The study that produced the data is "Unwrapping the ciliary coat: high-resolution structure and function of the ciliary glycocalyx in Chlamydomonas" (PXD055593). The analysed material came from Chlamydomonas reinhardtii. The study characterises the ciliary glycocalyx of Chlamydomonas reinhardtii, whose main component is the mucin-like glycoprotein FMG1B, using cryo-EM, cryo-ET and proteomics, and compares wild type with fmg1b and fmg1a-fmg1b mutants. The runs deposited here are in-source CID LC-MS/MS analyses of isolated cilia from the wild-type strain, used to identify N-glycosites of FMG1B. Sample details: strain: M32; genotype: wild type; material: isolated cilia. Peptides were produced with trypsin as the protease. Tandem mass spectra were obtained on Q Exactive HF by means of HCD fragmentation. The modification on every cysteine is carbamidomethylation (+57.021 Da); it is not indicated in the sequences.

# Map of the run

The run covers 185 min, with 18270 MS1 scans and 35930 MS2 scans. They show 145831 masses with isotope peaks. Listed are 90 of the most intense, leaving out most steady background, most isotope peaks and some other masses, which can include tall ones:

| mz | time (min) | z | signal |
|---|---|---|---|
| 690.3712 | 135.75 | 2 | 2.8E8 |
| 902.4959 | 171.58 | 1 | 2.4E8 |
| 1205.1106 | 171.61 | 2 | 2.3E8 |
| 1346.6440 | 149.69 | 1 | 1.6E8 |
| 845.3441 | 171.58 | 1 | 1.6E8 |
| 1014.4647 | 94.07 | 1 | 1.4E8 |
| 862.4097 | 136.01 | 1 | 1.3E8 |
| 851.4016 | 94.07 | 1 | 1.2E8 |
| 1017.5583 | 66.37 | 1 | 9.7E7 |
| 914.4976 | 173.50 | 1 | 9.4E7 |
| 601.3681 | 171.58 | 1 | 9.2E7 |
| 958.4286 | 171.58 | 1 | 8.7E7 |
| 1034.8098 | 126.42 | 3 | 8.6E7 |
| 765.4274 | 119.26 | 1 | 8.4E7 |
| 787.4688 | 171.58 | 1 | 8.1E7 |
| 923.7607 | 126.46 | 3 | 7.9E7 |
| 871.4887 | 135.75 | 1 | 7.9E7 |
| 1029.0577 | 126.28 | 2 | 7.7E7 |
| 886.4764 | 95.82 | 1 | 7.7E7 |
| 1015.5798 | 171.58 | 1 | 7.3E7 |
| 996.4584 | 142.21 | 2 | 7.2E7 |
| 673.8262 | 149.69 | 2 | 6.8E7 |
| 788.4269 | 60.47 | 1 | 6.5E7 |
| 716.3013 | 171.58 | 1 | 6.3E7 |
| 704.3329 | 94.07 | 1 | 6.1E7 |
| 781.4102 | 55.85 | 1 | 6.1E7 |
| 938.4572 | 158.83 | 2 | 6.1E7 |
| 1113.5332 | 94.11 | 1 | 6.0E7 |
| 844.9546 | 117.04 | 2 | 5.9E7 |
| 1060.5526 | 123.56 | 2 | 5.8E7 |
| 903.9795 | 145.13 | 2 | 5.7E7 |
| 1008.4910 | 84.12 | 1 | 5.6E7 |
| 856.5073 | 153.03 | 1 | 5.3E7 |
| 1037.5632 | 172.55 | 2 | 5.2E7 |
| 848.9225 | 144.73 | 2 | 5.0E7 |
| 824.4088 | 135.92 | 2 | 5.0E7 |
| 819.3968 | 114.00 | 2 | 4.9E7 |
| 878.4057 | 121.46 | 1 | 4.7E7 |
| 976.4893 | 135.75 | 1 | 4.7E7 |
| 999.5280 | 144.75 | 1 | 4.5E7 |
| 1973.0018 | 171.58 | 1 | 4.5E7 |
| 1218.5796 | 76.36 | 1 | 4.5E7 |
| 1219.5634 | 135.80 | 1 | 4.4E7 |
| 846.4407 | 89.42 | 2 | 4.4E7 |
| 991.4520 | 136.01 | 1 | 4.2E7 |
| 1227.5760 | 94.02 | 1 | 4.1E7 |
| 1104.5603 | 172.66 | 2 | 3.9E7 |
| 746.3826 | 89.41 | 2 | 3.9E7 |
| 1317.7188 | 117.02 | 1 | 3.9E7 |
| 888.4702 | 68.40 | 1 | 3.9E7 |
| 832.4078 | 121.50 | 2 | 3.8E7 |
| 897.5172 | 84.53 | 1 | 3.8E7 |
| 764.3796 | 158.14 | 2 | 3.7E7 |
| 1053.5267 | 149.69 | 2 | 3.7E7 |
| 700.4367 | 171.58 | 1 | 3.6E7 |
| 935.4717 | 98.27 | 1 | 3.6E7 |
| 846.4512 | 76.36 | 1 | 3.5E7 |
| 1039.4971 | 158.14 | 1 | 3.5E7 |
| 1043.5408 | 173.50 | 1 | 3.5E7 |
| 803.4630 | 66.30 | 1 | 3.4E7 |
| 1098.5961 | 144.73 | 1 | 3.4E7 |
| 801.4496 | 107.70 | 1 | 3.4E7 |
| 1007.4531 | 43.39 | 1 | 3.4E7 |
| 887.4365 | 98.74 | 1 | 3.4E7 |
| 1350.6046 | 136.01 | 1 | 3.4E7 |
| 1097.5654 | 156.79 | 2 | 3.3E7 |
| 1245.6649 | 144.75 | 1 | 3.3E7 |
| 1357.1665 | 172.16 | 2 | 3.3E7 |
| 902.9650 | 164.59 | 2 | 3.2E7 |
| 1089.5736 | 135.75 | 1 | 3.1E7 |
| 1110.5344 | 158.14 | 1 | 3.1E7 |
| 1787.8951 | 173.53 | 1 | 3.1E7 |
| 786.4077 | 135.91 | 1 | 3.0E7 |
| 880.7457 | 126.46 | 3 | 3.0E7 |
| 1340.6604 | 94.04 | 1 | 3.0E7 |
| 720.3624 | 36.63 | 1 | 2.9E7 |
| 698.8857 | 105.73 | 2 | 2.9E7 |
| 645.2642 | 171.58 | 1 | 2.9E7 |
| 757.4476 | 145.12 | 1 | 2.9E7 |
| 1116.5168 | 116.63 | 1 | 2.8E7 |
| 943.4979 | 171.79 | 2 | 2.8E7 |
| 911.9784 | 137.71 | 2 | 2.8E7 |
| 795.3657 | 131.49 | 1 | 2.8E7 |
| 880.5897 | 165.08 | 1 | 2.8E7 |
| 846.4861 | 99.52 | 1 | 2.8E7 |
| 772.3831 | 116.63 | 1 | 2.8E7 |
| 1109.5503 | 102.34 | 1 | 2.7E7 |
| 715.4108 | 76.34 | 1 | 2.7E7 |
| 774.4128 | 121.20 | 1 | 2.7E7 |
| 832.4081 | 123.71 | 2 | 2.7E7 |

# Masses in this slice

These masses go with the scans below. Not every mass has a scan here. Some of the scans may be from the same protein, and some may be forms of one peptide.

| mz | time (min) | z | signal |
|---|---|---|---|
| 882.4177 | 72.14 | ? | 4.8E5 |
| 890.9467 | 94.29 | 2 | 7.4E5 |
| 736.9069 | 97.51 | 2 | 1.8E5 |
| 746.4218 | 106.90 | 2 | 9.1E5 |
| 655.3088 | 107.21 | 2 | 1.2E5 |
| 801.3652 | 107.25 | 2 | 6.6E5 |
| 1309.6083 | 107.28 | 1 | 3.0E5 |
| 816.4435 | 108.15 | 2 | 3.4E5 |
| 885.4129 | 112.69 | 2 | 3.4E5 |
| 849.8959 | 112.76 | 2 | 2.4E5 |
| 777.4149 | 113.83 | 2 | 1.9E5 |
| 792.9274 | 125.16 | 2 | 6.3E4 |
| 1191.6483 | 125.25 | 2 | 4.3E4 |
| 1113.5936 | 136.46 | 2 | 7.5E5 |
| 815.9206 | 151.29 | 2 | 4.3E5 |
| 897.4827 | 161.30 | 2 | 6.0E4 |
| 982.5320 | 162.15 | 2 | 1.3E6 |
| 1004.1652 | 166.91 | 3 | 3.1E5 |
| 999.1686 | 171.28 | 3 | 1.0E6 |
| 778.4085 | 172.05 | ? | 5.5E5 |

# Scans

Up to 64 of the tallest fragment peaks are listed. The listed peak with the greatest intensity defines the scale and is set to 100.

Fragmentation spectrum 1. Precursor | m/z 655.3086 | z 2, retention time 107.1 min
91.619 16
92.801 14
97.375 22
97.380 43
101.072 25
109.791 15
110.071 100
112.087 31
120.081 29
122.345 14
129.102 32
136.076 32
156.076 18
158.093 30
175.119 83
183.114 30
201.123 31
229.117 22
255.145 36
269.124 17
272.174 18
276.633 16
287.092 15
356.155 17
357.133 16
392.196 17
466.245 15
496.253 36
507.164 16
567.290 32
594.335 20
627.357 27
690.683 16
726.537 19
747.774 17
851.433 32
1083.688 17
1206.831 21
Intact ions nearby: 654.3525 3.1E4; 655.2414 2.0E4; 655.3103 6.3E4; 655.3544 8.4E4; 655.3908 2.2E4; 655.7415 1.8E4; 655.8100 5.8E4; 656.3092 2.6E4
Proposed sequence: LDDDGNLASFSR
Estimated probability: 85%
From: Uncharacterized protein (CHLRE_09g387912v5, A0A2K3DDV8)
What each peak is: 175.119 = y1; 496.253 = y4; 567.290 = y5; 851.433 = y8; 229.117 = b2; 158.093 = y1-17; 392.196 = y3-17; 201.123 = a2; 112.087 = R-17 immonium; 120.081 = F immonium

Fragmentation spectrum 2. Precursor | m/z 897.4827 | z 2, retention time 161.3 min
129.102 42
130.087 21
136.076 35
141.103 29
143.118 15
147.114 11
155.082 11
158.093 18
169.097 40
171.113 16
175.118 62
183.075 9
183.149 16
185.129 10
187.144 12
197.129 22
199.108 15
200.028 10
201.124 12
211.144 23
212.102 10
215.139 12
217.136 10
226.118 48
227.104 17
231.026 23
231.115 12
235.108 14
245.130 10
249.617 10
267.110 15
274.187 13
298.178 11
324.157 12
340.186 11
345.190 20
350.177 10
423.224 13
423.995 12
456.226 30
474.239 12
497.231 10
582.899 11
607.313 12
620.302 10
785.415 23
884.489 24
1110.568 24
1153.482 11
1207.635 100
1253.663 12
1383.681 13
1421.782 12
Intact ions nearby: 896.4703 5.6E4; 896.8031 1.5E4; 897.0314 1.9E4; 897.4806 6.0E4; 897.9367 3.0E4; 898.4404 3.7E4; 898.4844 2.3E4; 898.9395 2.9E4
Proposed sequence: PAGFTLPPEVPSPESLR
Estimated probability: 99%
From: Uncharacterized protein (CHLRE_09g387912v5, A0A2K3DDV8)
What each peak is: 175.118 = y1; 785.415 = y7; 884.489 = y8; 1110.568 = y10; 1207.635 = y11; 1421.782 = y13; 169.097 = b2; 226.118 = b3; 474.239 = b5; 158.093 = y1-17; 456.226 = b5-18; 141.103 = a2; 183.149 = internal-LP-28; 187.144 = internal-TL-28; 197.129 = internal-VP; 199.108 = internal-PE-28; 201.124 = internal-SL; 211.144 = internal-LP; 215.139 = internal-TL; 227.104 = internal-PE; 324.157 = internal-PPE; 423.224 = internal-PPEV; 607.313 = internal-PPEVPS

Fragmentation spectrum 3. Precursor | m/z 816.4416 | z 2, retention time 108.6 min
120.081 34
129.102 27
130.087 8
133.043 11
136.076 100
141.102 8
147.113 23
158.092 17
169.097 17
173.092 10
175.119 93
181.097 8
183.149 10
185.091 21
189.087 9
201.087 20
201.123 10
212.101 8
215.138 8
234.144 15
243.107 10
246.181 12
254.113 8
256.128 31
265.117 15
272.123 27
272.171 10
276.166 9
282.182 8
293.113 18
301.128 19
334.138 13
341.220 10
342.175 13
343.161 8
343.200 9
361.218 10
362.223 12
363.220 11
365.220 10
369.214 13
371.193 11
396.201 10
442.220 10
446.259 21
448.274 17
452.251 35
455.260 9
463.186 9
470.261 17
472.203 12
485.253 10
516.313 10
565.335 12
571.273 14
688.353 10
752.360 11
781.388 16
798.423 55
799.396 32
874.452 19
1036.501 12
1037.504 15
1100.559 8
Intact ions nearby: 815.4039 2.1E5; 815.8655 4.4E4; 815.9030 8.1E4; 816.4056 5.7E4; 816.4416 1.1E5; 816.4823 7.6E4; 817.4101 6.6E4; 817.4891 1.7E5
Proposed sequence: not identified

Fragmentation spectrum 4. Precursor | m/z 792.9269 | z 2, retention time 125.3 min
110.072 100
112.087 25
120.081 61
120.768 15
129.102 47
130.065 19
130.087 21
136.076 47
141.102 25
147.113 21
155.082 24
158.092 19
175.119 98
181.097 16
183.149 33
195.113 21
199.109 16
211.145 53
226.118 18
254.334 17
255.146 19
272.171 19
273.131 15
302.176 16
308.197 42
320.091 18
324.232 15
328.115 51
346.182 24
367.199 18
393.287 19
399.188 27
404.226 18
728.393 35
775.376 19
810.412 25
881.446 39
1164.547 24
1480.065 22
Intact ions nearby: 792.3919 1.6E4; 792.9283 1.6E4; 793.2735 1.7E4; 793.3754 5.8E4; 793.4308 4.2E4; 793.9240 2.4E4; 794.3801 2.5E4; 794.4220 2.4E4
Proposed sequence: PPLLPADAPPPDSAAR
Estimated probability: 90%
From: Uncharacterized protein (CHLRE_09g387912v5, A0A2K3DDV8)
What each peak is: 175.119 = y1; 404.226 = y4; 810.412 = y8; 881.446 = y9; 195.113 = b2; 308.197 = b3; 158.092 = y1-17; 112.087 = R-17 immonium

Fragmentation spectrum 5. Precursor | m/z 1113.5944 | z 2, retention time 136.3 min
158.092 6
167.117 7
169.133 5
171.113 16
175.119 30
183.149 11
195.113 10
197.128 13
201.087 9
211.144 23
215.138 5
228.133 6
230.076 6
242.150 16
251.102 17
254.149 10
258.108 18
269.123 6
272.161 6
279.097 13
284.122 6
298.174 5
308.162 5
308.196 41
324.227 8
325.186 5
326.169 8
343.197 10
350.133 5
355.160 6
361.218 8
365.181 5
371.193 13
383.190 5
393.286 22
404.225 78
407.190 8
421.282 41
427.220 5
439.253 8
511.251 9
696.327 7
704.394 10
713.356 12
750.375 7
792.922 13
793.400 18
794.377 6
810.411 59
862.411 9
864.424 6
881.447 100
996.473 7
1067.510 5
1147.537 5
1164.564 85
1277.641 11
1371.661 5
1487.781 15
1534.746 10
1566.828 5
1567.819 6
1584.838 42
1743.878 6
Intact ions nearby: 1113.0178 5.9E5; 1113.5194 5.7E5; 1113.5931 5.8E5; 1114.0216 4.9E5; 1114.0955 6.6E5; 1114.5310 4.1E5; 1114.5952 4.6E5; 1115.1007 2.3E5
Compared with scan 4, this peptide measures about 641.33 Da heavier. The peaks in common include that scan's y1, y4, y8 and y9.
Proposed sequence: LGAELGTPPLLPADAPPPDSAAR
Estimated probability: 99%
From: Uncharacterized protein (CHLRE_09g387912v5, A0A2K3DDV8)
What each peak is: 175.119 = y1; 404.225 = y4; 713.356 = y7; 810.411 = y8; 881.447 = y9; 996.473 = y10; 1067.510 = y11; 1164.564 = y12; 1277.641 = y13; 1487.781 = y15; 1584.838 = y16; 792.922 = y16(2+); 171.113 = b2; 242.150 = b3; 371.193 = b4; 158.092 = y1-17; 696.327 = y7-17; 864.424 = y9-17; 1147.537 = y12-17; 1566.828 = y16-18; 1567.819 = y16-17; 343.197 = a4; 167.117 = internal-PP-28; 183.149 = internal-PL-28; 195.113 = internal-PP; 201.087 = internal-AE; 211.144 = internal-PL; 254.149 = internal-LGT-18; 258.108 = internal-GAE; 272.161 = internal-LGT; 284.122 = internal-PAD; 308.196 = internal-PPL; 324.227 = internal-PLL; 355.160 = internal-PADA; 407.190 = internal-PPPD; 421.282 = internal-PPLL

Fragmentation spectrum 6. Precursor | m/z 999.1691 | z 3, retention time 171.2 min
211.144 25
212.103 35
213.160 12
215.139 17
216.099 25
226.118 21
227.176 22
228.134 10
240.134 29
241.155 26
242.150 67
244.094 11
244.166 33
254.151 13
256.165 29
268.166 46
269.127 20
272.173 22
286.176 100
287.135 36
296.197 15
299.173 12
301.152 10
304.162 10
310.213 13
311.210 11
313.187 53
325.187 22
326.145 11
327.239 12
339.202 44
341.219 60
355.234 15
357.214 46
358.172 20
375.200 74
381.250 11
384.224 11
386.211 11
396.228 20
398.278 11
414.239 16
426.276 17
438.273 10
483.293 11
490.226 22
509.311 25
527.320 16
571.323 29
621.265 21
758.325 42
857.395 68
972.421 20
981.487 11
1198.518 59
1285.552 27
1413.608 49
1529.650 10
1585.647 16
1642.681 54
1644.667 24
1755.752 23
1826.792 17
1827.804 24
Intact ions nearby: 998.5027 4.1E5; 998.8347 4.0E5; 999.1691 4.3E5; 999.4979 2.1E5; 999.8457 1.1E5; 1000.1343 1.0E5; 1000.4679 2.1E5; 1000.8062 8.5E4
Proposed sequence: TALALGIAAVASQALGGDGASPEDVHMDAER selected as M+2
Estimated probability: 98%
From: Uncharacterized protein (CHLRE_09g387912v5, A0A2K3DDV8)
What each peak is: 304.162 = y2; 375.200 = y3; 490.226 = y4; 621.265 = y5; 758.325 = y6; 857.395 = y7; 972.421 = y8; 1198.518 = y10; 1285.552 = y11; 1413.608 = y13; 1585.647 = y15; 1642.681 = y16; 1755.752 = y17; 1826.792 = y18; 286.176 = b3; 357.214 = b4; 527.320 = b6; 287.135 = y2-17; 358.172 = y3-17; 268.166 = b3-18; 339.202 = b4-18; 509.311 = b6-18; 216.099 = internal-SQ; 228.134 = internal-LGG; 242.150 = internal-ALG; 244.094 = internal-DGA; 256.165 = internal-ALA; 299.173 = internal-ALGG; 313.187 = internal-QAL; 355.234 = internal-LALG; 1827.804 = y18 13C

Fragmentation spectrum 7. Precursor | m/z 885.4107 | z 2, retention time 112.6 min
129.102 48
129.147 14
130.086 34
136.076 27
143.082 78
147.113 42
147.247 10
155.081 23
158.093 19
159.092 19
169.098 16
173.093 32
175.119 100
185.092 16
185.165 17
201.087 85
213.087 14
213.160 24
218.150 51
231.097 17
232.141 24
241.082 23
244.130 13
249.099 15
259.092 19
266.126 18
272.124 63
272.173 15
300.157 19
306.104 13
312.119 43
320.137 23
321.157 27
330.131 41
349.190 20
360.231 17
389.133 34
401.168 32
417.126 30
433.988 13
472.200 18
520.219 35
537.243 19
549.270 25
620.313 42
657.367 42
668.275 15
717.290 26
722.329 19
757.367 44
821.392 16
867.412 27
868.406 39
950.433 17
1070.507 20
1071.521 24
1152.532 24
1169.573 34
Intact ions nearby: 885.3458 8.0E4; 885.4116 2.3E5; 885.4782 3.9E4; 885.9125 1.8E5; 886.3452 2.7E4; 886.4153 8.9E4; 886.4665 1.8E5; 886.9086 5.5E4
Proposed sequence: AAEEAEVNAQHAAEMAK
Estimated probability: 99%
From: Uncharacterized protein (CHLRE_09g387912v5, A0A2K3DDV8)
What each peak is: 147.113 = y1; 218.150 = y2; 349.190 = y3; 549.270 = y5; 620.313 = y6; 757.367 = y7; 1070.507 = y10; 1169.573 = y11; 143.082 = b2; 272.124 = b3; 401.168 = b4; 472.200 = b5; 129.102 = y1-18; 130.086 = y1-17; 867.412 = y8-18; 868.406 = y8-17; 244.130 = a3; 300.157 = internal-AEV; 312.119 = internal-AEE-18; 330.131 = internal-AEE

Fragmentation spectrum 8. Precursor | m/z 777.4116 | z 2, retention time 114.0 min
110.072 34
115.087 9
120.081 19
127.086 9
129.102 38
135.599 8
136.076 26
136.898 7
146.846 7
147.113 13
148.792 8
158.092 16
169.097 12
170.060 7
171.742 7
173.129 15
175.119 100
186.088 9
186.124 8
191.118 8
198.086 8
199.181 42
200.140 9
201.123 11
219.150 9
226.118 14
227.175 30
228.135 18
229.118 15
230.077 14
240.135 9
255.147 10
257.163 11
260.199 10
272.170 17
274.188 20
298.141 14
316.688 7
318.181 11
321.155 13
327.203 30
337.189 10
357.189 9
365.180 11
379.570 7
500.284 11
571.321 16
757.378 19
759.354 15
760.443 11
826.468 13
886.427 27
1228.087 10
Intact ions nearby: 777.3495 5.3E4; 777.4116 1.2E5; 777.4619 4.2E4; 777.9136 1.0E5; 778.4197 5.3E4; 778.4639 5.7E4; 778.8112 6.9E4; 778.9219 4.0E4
Proposed sequence: LLLDNVEGEAPEVR
Estimated probability: 99%
From: Uncharacterized protein (CHLRE_12g544100v5, A0A2K3D6N7)
What each peak is: 175.119 = y1; 274.188 = y2; 500.284 = y4; 571.321 = y5; 757.378 = y7; 886.427 = y8; 227.175 = b2; 158.092 = y1-17; 257.163 = y2-17; 199.181 = a2; 298.141 = internal-EAP

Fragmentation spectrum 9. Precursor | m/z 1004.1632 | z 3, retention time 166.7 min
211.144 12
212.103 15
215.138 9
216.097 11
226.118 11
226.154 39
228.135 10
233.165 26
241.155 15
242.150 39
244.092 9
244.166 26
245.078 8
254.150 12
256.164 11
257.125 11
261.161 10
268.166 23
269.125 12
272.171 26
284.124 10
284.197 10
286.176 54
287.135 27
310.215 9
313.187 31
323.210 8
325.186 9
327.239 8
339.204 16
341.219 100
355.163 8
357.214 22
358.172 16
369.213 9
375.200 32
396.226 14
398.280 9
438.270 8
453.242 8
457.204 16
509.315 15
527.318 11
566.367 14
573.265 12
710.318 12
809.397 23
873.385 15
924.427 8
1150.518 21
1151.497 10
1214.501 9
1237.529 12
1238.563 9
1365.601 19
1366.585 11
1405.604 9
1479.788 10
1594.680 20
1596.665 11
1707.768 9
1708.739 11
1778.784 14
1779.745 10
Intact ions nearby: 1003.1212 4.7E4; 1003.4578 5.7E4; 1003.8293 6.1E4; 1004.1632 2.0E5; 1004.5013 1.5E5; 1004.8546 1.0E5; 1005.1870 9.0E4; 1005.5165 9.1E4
Proposed sequence: TALALGIAAVASQALGGDGASPEDVHM[+15.9949]DAER selected as M+1
Estimated probability: 50%
Could also be: TALALGIAAVASQ[+0.9840]ALGGDGASPEDVHM[+15.9949]DAER [5%]
The extra dalton could be deamidation or an isotope peak.
From: Uncharacterized protein (CHLRE_09g387912v5, A0A2K3DDV8), if the peptide is right
What each peak is under the best match: 375.200 = y3; 873.385 = y7; 1214.501 = y10; 286.176 = b3; 357.214 = b4; 527.318 = b6; 287.135 = y2-17; 358.172 = y3-17; 573.265 = y5-64; 710.318 = y6-64; 1150.518 = y10-64; 1365.601 = y13-64; 1594.680 = y16-64; 1778.784 = y18-64; 268.166 = b3-18; 339.204 = b4-18; 509.315 = b6-18; 216.097 = internal-GAS; 228.135 = internal-LGG; 242.150 = internal-ALG; 244.092 = internal-DGA; 256.164 = internal-ALA; 284.197 = internal-LGI; 313.187 = internal-QAL

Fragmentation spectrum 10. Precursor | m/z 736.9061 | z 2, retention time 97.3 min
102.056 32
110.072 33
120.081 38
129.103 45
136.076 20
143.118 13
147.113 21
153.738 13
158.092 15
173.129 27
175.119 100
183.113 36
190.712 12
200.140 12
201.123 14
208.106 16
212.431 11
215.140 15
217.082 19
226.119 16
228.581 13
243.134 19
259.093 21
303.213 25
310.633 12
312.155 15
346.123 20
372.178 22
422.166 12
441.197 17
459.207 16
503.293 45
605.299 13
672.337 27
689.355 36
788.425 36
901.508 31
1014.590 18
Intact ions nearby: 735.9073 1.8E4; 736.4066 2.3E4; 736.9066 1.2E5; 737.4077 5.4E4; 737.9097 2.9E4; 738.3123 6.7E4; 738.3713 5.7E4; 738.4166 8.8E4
Proposed sequence: LSEELLVADAEKR
Estimated probability: 99%
From: Uncharacterized protein (CHLRE_09g387912v5, A0A2K3DDV8)
What each peak is: 175.119 = y1; 303.213 = y2; 503.293 = y4; 689.355 = y6; 788.425 = y7; 901.508 = y8; 1014.590 = y9; 201.123 = b2; 459.207 = b4; 158.092 = y1-17; 183.113 = b2-18; 312.155 = b3-18; 441.197 = b4-18; 173.129 = a2; 215.140 = internal-EL-28; 217.082 = internal-SE; 243.134 = internal-EL; 259.093 = internal-EE; 346.123 = internal-SEE; 372.178 = internal-EEL; 102.056 = E immonium

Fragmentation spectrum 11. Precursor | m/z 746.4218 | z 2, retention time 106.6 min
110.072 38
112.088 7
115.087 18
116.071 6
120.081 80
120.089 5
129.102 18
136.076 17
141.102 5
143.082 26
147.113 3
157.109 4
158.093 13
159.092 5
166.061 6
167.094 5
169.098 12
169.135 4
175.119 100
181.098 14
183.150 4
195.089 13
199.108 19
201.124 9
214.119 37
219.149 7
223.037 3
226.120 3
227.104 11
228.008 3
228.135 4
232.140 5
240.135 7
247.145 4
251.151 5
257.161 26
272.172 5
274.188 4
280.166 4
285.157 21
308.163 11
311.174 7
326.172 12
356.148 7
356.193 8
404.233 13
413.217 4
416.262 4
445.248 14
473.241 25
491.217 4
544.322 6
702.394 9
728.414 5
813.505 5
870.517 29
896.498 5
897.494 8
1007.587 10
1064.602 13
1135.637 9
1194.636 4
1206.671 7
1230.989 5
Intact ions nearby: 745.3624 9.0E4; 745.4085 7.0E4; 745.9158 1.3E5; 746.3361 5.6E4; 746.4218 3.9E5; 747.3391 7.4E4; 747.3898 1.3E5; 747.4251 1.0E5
Proposed sequence: unassigned

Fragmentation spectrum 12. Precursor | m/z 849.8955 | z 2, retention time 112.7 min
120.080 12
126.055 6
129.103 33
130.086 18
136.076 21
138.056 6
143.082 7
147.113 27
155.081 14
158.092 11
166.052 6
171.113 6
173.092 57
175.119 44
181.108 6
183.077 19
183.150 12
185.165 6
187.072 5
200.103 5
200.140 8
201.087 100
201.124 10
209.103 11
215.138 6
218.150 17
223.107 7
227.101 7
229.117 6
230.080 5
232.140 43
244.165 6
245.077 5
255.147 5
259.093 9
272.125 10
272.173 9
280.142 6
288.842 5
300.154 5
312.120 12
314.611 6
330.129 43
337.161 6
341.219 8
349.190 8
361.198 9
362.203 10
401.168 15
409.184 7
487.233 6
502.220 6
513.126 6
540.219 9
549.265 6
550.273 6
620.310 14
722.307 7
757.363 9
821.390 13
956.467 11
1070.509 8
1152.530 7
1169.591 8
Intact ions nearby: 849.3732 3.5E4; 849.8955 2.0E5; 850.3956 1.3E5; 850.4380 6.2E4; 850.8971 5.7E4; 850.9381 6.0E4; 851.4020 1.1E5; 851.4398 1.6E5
Against scan 7, the neutral mass is about 71.03 Da lighter. Recurring here: scan 7's y1, y2, y3, y5, y6, y7, y10 and y11. Shifted by that mass: that scan's b3 to 201.087 (b2 here), b4 to 330.129 (b3 here), b5 to 401.168 (b4 here).
Proposed sequence: AEEAEVNAQHAAEMAK
Estimated probability: 99%
From: Uncharacterized protein (CHLRE_09g387912v5, A0A2K3DDV8)
What each peak is: 147.113 = y1; 218.150 = y2; 349.190 = y3; 549.265 = y5; 620.310 = y6; 757.363 = y7; 956.467 = y9; 1070.509 = y10; 1169.591 = y11; 201.087 = b2; 330.129 = b3; 401.168 = b4; 129.103 = y1-18; 130.086 = y1-17; 200.140 = y2-18; 201.124 = y2-17; 1152.530 = y11-17; 183.077 = b2-18; 312.120 = b3-18; 173.092 = a2; 143.082 = internal-AA; 181.108 = internal-HA-28; 200.103 = internal-AQ; 209.103 = internal-HA; 229.117 = internal-EV; 259.093 = internal-EE; 272.125 = internal-AAE; 280.142 = internal-HAA; 300.154 = internal-AEV; 337.161 = internal-AQH; 409.184 = internal-HAAE

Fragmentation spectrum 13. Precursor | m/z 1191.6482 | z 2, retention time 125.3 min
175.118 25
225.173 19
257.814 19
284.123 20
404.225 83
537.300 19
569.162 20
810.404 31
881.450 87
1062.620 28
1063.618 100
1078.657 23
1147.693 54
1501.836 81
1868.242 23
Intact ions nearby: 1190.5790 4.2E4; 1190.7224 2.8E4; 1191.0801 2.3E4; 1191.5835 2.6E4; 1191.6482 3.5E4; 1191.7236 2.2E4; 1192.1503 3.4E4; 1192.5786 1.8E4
Relative to scan 5, the neutral mass is about 156.11 Da heavier. The peaks in common include that scan's y1, y4, y8 and y9.
Proposed sequence: RLGAELGTPPLLPADAPPPDSAAR
Estimated probability: 60%
From: Uncharacterized protein (CHLRE_09g387912v5, A0A2K3DDV8), if the peptide is right
What each peak is: 175.118 = y1; 404.225 = y4; 810.404 = y8; 881.450 = y9; 1501.836 = b15; 284.123 = internal-PAD

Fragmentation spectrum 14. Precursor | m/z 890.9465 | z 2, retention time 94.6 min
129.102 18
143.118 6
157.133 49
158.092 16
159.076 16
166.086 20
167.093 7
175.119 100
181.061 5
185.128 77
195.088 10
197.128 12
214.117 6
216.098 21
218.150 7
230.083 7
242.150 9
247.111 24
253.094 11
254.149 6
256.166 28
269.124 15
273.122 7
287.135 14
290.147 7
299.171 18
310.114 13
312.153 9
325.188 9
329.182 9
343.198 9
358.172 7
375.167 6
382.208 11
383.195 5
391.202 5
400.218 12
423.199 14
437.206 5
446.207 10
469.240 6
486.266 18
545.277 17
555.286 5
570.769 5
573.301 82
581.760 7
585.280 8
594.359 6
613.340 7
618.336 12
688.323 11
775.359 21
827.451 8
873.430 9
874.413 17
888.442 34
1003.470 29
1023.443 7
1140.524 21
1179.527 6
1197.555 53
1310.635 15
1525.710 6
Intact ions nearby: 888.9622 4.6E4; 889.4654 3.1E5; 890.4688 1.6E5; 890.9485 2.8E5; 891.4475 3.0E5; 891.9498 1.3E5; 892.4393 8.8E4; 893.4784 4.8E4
Proposed sequence: ALASQLGHDLSDSPVDR
Estimated probability: 99%
From: Uncharacterized protein (CHLRE_09g387912v5, A0A2K3DDV8)
What each peak is: 175.119 = y1; 290.147 = y2; 486.266 = y4; 573.301 = y5; 688.323 = y6; 775.359 = y7; 888.442 = y8; 1003.470 = y9; 1140.524 = y10; 570.769 = y10(2+); 1197.555 = y11; 1310.635 = y12; 1525.710 = y14; 185.128 = b2; 256.166 = b3; 343.198 = b4; 158.092 = y1-17; 273.122 = y2-17; 469.240 = y4-17; 555.286 = y5-18; 1179.527 = y11-18; 325.188 = b4-18; 157.133 = a2; 159.076 = internal-AS; 167.093 = internal-GH-28; 195.088 = internal-GH; 197.128 = internal-PV; 216.098 = internal-SQ; 242.150 = internal-QL; 253.094 = internal-HD; 269.124 = internal-ASQ-18; 287.135 = internal-ASQ; 299.171 = internal-QLG; 310.114 = internal-GHD; 312.153 = internal-PVD; 329.182 = internal-SQL; 400.218 = internal-LASQ; 423.199 = internal-LGHD

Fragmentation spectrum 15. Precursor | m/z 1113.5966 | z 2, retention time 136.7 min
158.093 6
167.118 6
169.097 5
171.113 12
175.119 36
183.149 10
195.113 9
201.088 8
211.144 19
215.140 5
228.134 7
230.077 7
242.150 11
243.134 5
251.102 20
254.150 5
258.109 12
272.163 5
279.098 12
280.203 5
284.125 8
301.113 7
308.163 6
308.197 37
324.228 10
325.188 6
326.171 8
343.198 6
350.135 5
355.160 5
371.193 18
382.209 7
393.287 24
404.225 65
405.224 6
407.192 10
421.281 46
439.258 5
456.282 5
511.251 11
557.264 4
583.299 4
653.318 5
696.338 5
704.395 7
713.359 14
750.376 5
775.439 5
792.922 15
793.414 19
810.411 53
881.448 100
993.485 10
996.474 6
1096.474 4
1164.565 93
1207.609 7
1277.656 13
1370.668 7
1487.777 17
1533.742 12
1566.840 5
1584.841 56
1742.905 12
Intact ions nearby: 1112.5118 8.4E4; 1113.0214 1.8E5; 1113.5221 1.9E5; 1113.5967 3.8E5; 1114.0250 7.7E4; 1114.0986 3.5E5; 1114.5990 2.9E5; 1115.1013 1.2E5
The same precursor as scan 5 and at about the same time. Recurring here: that scan's y8, y9, y10, y12, y13, y15, y16 and y16(2+).
Proposed sequence: LGAELGTPPLLPADAPPPDSAAR
Estimated probability: 99%
From: Uncharacterized protein (CHLRE_09g387912v5, A0A2K3DDV8)
What each peak is: 175.119 = y1; 404.225 = y4; 713.359 = y7; 810.411 = y8; 881.448 = y9; 996.474 = y10; 1164.565 = y12; 1277.656 = y13; 1487.777 = y15; 1584.841 = y16; 792.922 = y16(2+); 1742.905 = y18; 171.113 = b2; 242.150 = b3; 371.193 = b4; 158.093 = y1-17; 696.338 = y7-17; 1566.840 = y16-18; 343.198 = a4; 167.118 = internal-PP-28; 169.097 = internal-PA; 183.149 = internal-PL-28; 195.113 = internal-PP; 201.088 = internal-AE; 211.144 = internal-PL; 215.140 = internal-EL-28; 243.134 = internal-EL; 254.150 = internal-LGT-18; 258.109 = internal-GAE; 272.163 = internal-LGT; 284.125 = internal-PAD; 308.197 = internal-PPL; 324.228 = internal-PLL; 355.160 = internal-PADA; 407.192 = internal-PPPD; 421.281 = internal-PPLL

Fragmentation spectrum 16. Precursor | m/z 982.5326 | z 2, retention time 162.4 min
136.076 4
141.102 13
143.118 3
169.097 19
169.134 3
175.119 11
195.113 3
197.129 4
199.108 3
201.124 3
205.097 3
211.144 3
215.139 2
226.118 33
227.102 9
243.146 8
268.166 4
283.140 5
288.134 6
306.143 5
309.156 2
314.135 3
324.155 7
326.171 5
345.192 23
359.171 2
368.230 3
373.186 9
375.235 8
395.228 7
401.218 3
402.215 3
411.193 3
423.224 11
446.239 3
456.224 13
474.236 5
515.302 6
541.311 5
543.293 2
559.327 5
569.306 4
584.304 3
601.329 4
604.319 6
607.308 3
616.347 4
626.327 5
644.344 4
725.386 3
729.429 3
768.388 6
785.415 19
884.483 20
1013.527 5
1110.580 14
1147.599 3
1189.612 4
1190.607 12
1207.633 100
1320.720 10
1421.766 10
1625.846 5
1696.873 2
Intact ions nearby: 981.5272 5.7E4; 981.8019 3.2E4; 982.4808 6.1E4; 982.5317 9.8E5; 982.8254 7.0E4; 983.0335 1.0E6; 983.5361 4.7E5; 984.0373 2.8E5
Relative to scan 2, this peptide measures about 170.10 Da heavier. Recurring here: scan 2's y1, y7, y8, y10, y11 and y13. Shifted by that mass: scan 2's b5 to 644.344 (b7 here).
Proposed sequence: GLPAGFTLPPEVPSPESLR
Estimated probability: 99%
From: Uncharacterized protein (CHLRE_09g387912v5, A0A2K3DDV8)
What each peak is: 175.119 = y1; 375.235 = y3; 601.329 = y5; 785.415 = y7; 884.483 = y8; 1013.527 = y9; 1110.580 = y10; 1207.633 = y11; 604.319 = y11(2+); 1320.720 = y12; 1421.766 = y13; 1625.846 = y15; 268.166 = b3; 543.293 = b6; 644.344 = b7; 584.304 = y5-17; 768.388 = y7-17; 1189.612 = y11-18; 1190.607 = y11-17; 626.327 = b7-18; 143.118 = a2; 616.347 = a7; 141.102 = internal-PA-28; 169.097 = internal-PA; 169.134 = internal-VP-28; 195.113 = internal-PP; 197.129 = internal-VP; 199.108 = internal-PE-28; 201.124 = internal-SL; 205.097 = internal-GF; 211.144 = internal-LP; 215.139 = internal-TL; 226.118 = internal-PAG; 227.102 = internal-PE; 288.134 = internal-GFT-18; 306.143 = internal-GFT; 314.135 = internal-SPE; 324.155 = internal-PPE; 326.171 = internal-PEV; 373.186 = internal-PAGF; 423.224 = internal-PPEV; 474.236 = internal-PAGFT; 607.308 = internal-PPEVPS

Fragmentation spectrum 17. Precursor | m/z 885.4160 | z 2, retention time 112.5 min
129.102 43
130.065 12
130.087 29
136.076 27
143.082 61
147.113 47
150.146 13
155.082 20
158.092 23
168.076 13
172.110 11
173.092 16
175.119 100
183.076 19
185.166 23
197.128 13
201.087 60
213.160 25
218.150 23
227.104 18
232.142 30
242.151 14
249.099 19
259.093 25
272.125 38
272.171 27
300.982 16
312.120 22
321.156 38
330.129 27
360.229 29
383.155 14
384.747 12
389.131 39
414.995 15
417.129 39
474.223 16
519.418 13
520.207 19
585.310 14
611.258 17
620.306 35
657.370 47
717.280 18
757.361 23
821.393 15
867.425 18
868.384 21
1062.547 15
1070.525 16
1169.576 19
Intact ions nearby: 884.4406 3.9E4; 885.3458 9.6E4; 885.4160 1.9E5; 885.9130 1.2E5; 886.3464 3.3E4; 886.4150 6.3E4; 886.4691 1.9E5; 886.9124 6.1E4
The same precursor as scan 7 and at about the same time. The peaks in common include scan 7's b2, b3, y1, y2, y6, y7 and y11.
Proposed sequence: AAEEAEVNAQHAAEMAK
Estimated probability: 99%
From: Uncharacterized protein (CHLRE_09g387912v5, A0A2K3DDV8)
What each peak is: 147.113 = y1; 218.150 = y2; 620.306 = y6; 757.361 = y7; 1169.576 = y11; 143.082 = b2; 272.125 = b3; 129.102 = y1-18; 130.087 = y1-17; 867.425 = y8-18; 383.155 = b4-18; 312.120 = internal-AEE-18; 330.129 = internal-AEE

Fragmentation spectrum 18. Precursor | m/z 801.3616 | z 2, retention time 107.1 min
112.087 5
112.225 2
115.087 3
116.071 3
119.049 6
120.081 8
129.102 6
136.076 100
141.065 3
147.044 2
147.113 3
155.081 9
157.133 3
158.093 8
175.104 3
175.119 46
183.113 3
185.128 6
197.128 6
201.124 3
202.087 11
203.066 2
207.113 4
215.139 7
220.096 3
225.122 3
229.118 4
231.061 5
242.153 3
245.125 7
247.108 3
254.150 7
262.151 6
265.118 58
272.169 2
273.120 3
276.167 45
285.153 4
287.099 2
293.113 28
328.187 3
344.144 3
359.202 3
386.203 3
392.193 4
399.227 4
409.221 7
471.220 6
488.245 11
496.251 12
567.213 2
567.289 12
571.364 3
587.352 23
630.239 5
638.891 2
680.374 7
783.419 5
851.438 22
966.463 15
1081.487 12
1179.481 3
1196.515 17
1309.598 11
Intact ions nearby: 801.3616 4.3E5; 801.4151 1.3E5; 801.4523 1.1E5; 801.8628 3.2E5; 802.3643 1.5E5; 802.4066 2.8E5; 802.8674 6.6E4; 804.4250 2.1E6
Relative to scan 1, this peptide measures about 292.11 Da heavier. The peaks in common include that scan's y1, y4, y5 and y8.
Proposed sequence: YELDDDGNLASFSR
Estimated probability: 99%
From: Uncharacterized protein (CHLRE_09g387912v5, A0A2K3DDV8)
What each peak is: 175.119 = y1; 262.151 = y2; 409.221 = y3; 496.251 = y4; 567.289 = y5; 680.374 = y6; 851.438 = y8; 966.463 = y9; 1081.487 = y10; 1196.515 = y11; 1309.598 = y12; 293.113 = b2; 158.093 = y1-17; 245.125 = y2-17; 392.193 = y3-17; 1179.481 = y11-17; 265.118 = a2; 157.133 = internal-LA-28; 185.128 = internal-LA; 201.124 = internal-LD-28; 203.066 = internal-DD-28; 229.118 = internal-LD; 231.061 = internal-DD; 285.153 = internal-GNL; 287.099 = internal-DGN; 344.144 = internal-LDD; 386.203 = internal-NLAS; 112.087 = R-17 immonium; 120.081 = F immonium; 136.076 = Y immonium

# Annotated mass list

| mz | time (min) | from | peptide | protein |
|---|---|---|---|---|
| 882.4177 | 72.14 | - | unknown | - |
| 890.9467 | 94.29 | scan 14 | ALASQLGHDLSDSPVDR | Uncharacterized protein (A0A2K3DDV8) |
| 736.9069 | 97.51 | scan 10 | LSEELLVADAEKR | Uncharacterized protein (A0A2K3DDV8) |
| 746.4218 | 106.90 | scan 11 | unknown | - |
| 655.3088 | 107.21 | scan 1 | LDDDGNLASFSR | Uncharacterized protein (A0A2K3DDV8) |
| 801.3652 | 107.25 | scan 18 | YELDDDGNLASFSR | Uncharacterized protein (A0A2K3DDV8) |
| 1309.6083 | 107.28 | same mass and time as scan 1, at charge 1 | LDDDGNLASFSR | Uncharacterized protein (A0A2K3DDV8) |
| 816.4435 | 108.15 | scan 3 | unknown | - |
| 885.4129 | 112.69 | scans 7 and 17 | AAEEAEVNAQHAAEMAK | Uncharacterized protein (A0A2K3DDV8) |
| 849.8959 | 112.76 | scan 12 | AEEAEVNAQHAAEMAK | Uncharacterized protein (A0A2K3DDV8) |
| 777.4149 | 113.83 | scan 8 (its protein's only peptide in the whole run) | LLLDNVEGEAPEVR | Uncharacterized protein (A0A2K3D6N7) (rests on one peptide) |
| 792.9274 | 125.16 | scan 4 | PPLLPADAPPPDSAAR | Uncharacterized protein (A0A2K3DDV8) |
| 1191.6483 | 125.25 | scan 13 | RLGAELGTPPLLPADAPPPDSAAR (uncertain) | Uncharacterized protein (A0A2K3DDV8), if the peptide is right |
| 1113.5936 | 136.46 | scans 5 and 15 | LGAELGTPPLLPADAPPPDSAAR | Uncharacterized protein (A0A2K3DDV8) |
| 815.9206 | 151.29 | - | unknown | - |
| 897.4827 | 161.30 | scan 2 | PAGFTLPPEVPSPESLR | Uncharacterized protein (A0A2K3DDV8) |
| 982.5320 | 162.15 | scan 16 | GLPAGFTLPPEVPSPESLR | Uncharacterized protein (A0A2K3DDV8) |
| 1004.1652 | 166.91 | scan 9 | TALALGIAAVASQALGGDGASPEDVHM[+15.9949]DAER selected as M+1 (uncertain) | Uncharacterized protein (A0A2K3DDV8), if the peptide is right |
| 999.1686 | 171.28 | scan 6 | TALALGIAAVASQALGGDGASPEDVHMDAER selected as M+2 | Uncharacterized protein (A0A2K3DDV8) |
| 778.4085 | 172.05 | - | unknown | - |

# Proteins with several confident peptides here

- Scans 1, 2, 4, 5, 6, 7, 10, 12, 14, 15, 16, 17 and 18: 11 peptides of Uncharacterized protein (CHLRE_09g387912v5, A0A2K3DDV8). These scans cover residues 88-106, 222-252, 273-286, 362-384, 399-428 and 1470-1486 of its 1492 residues. Scans 9 and 13 may belong here too.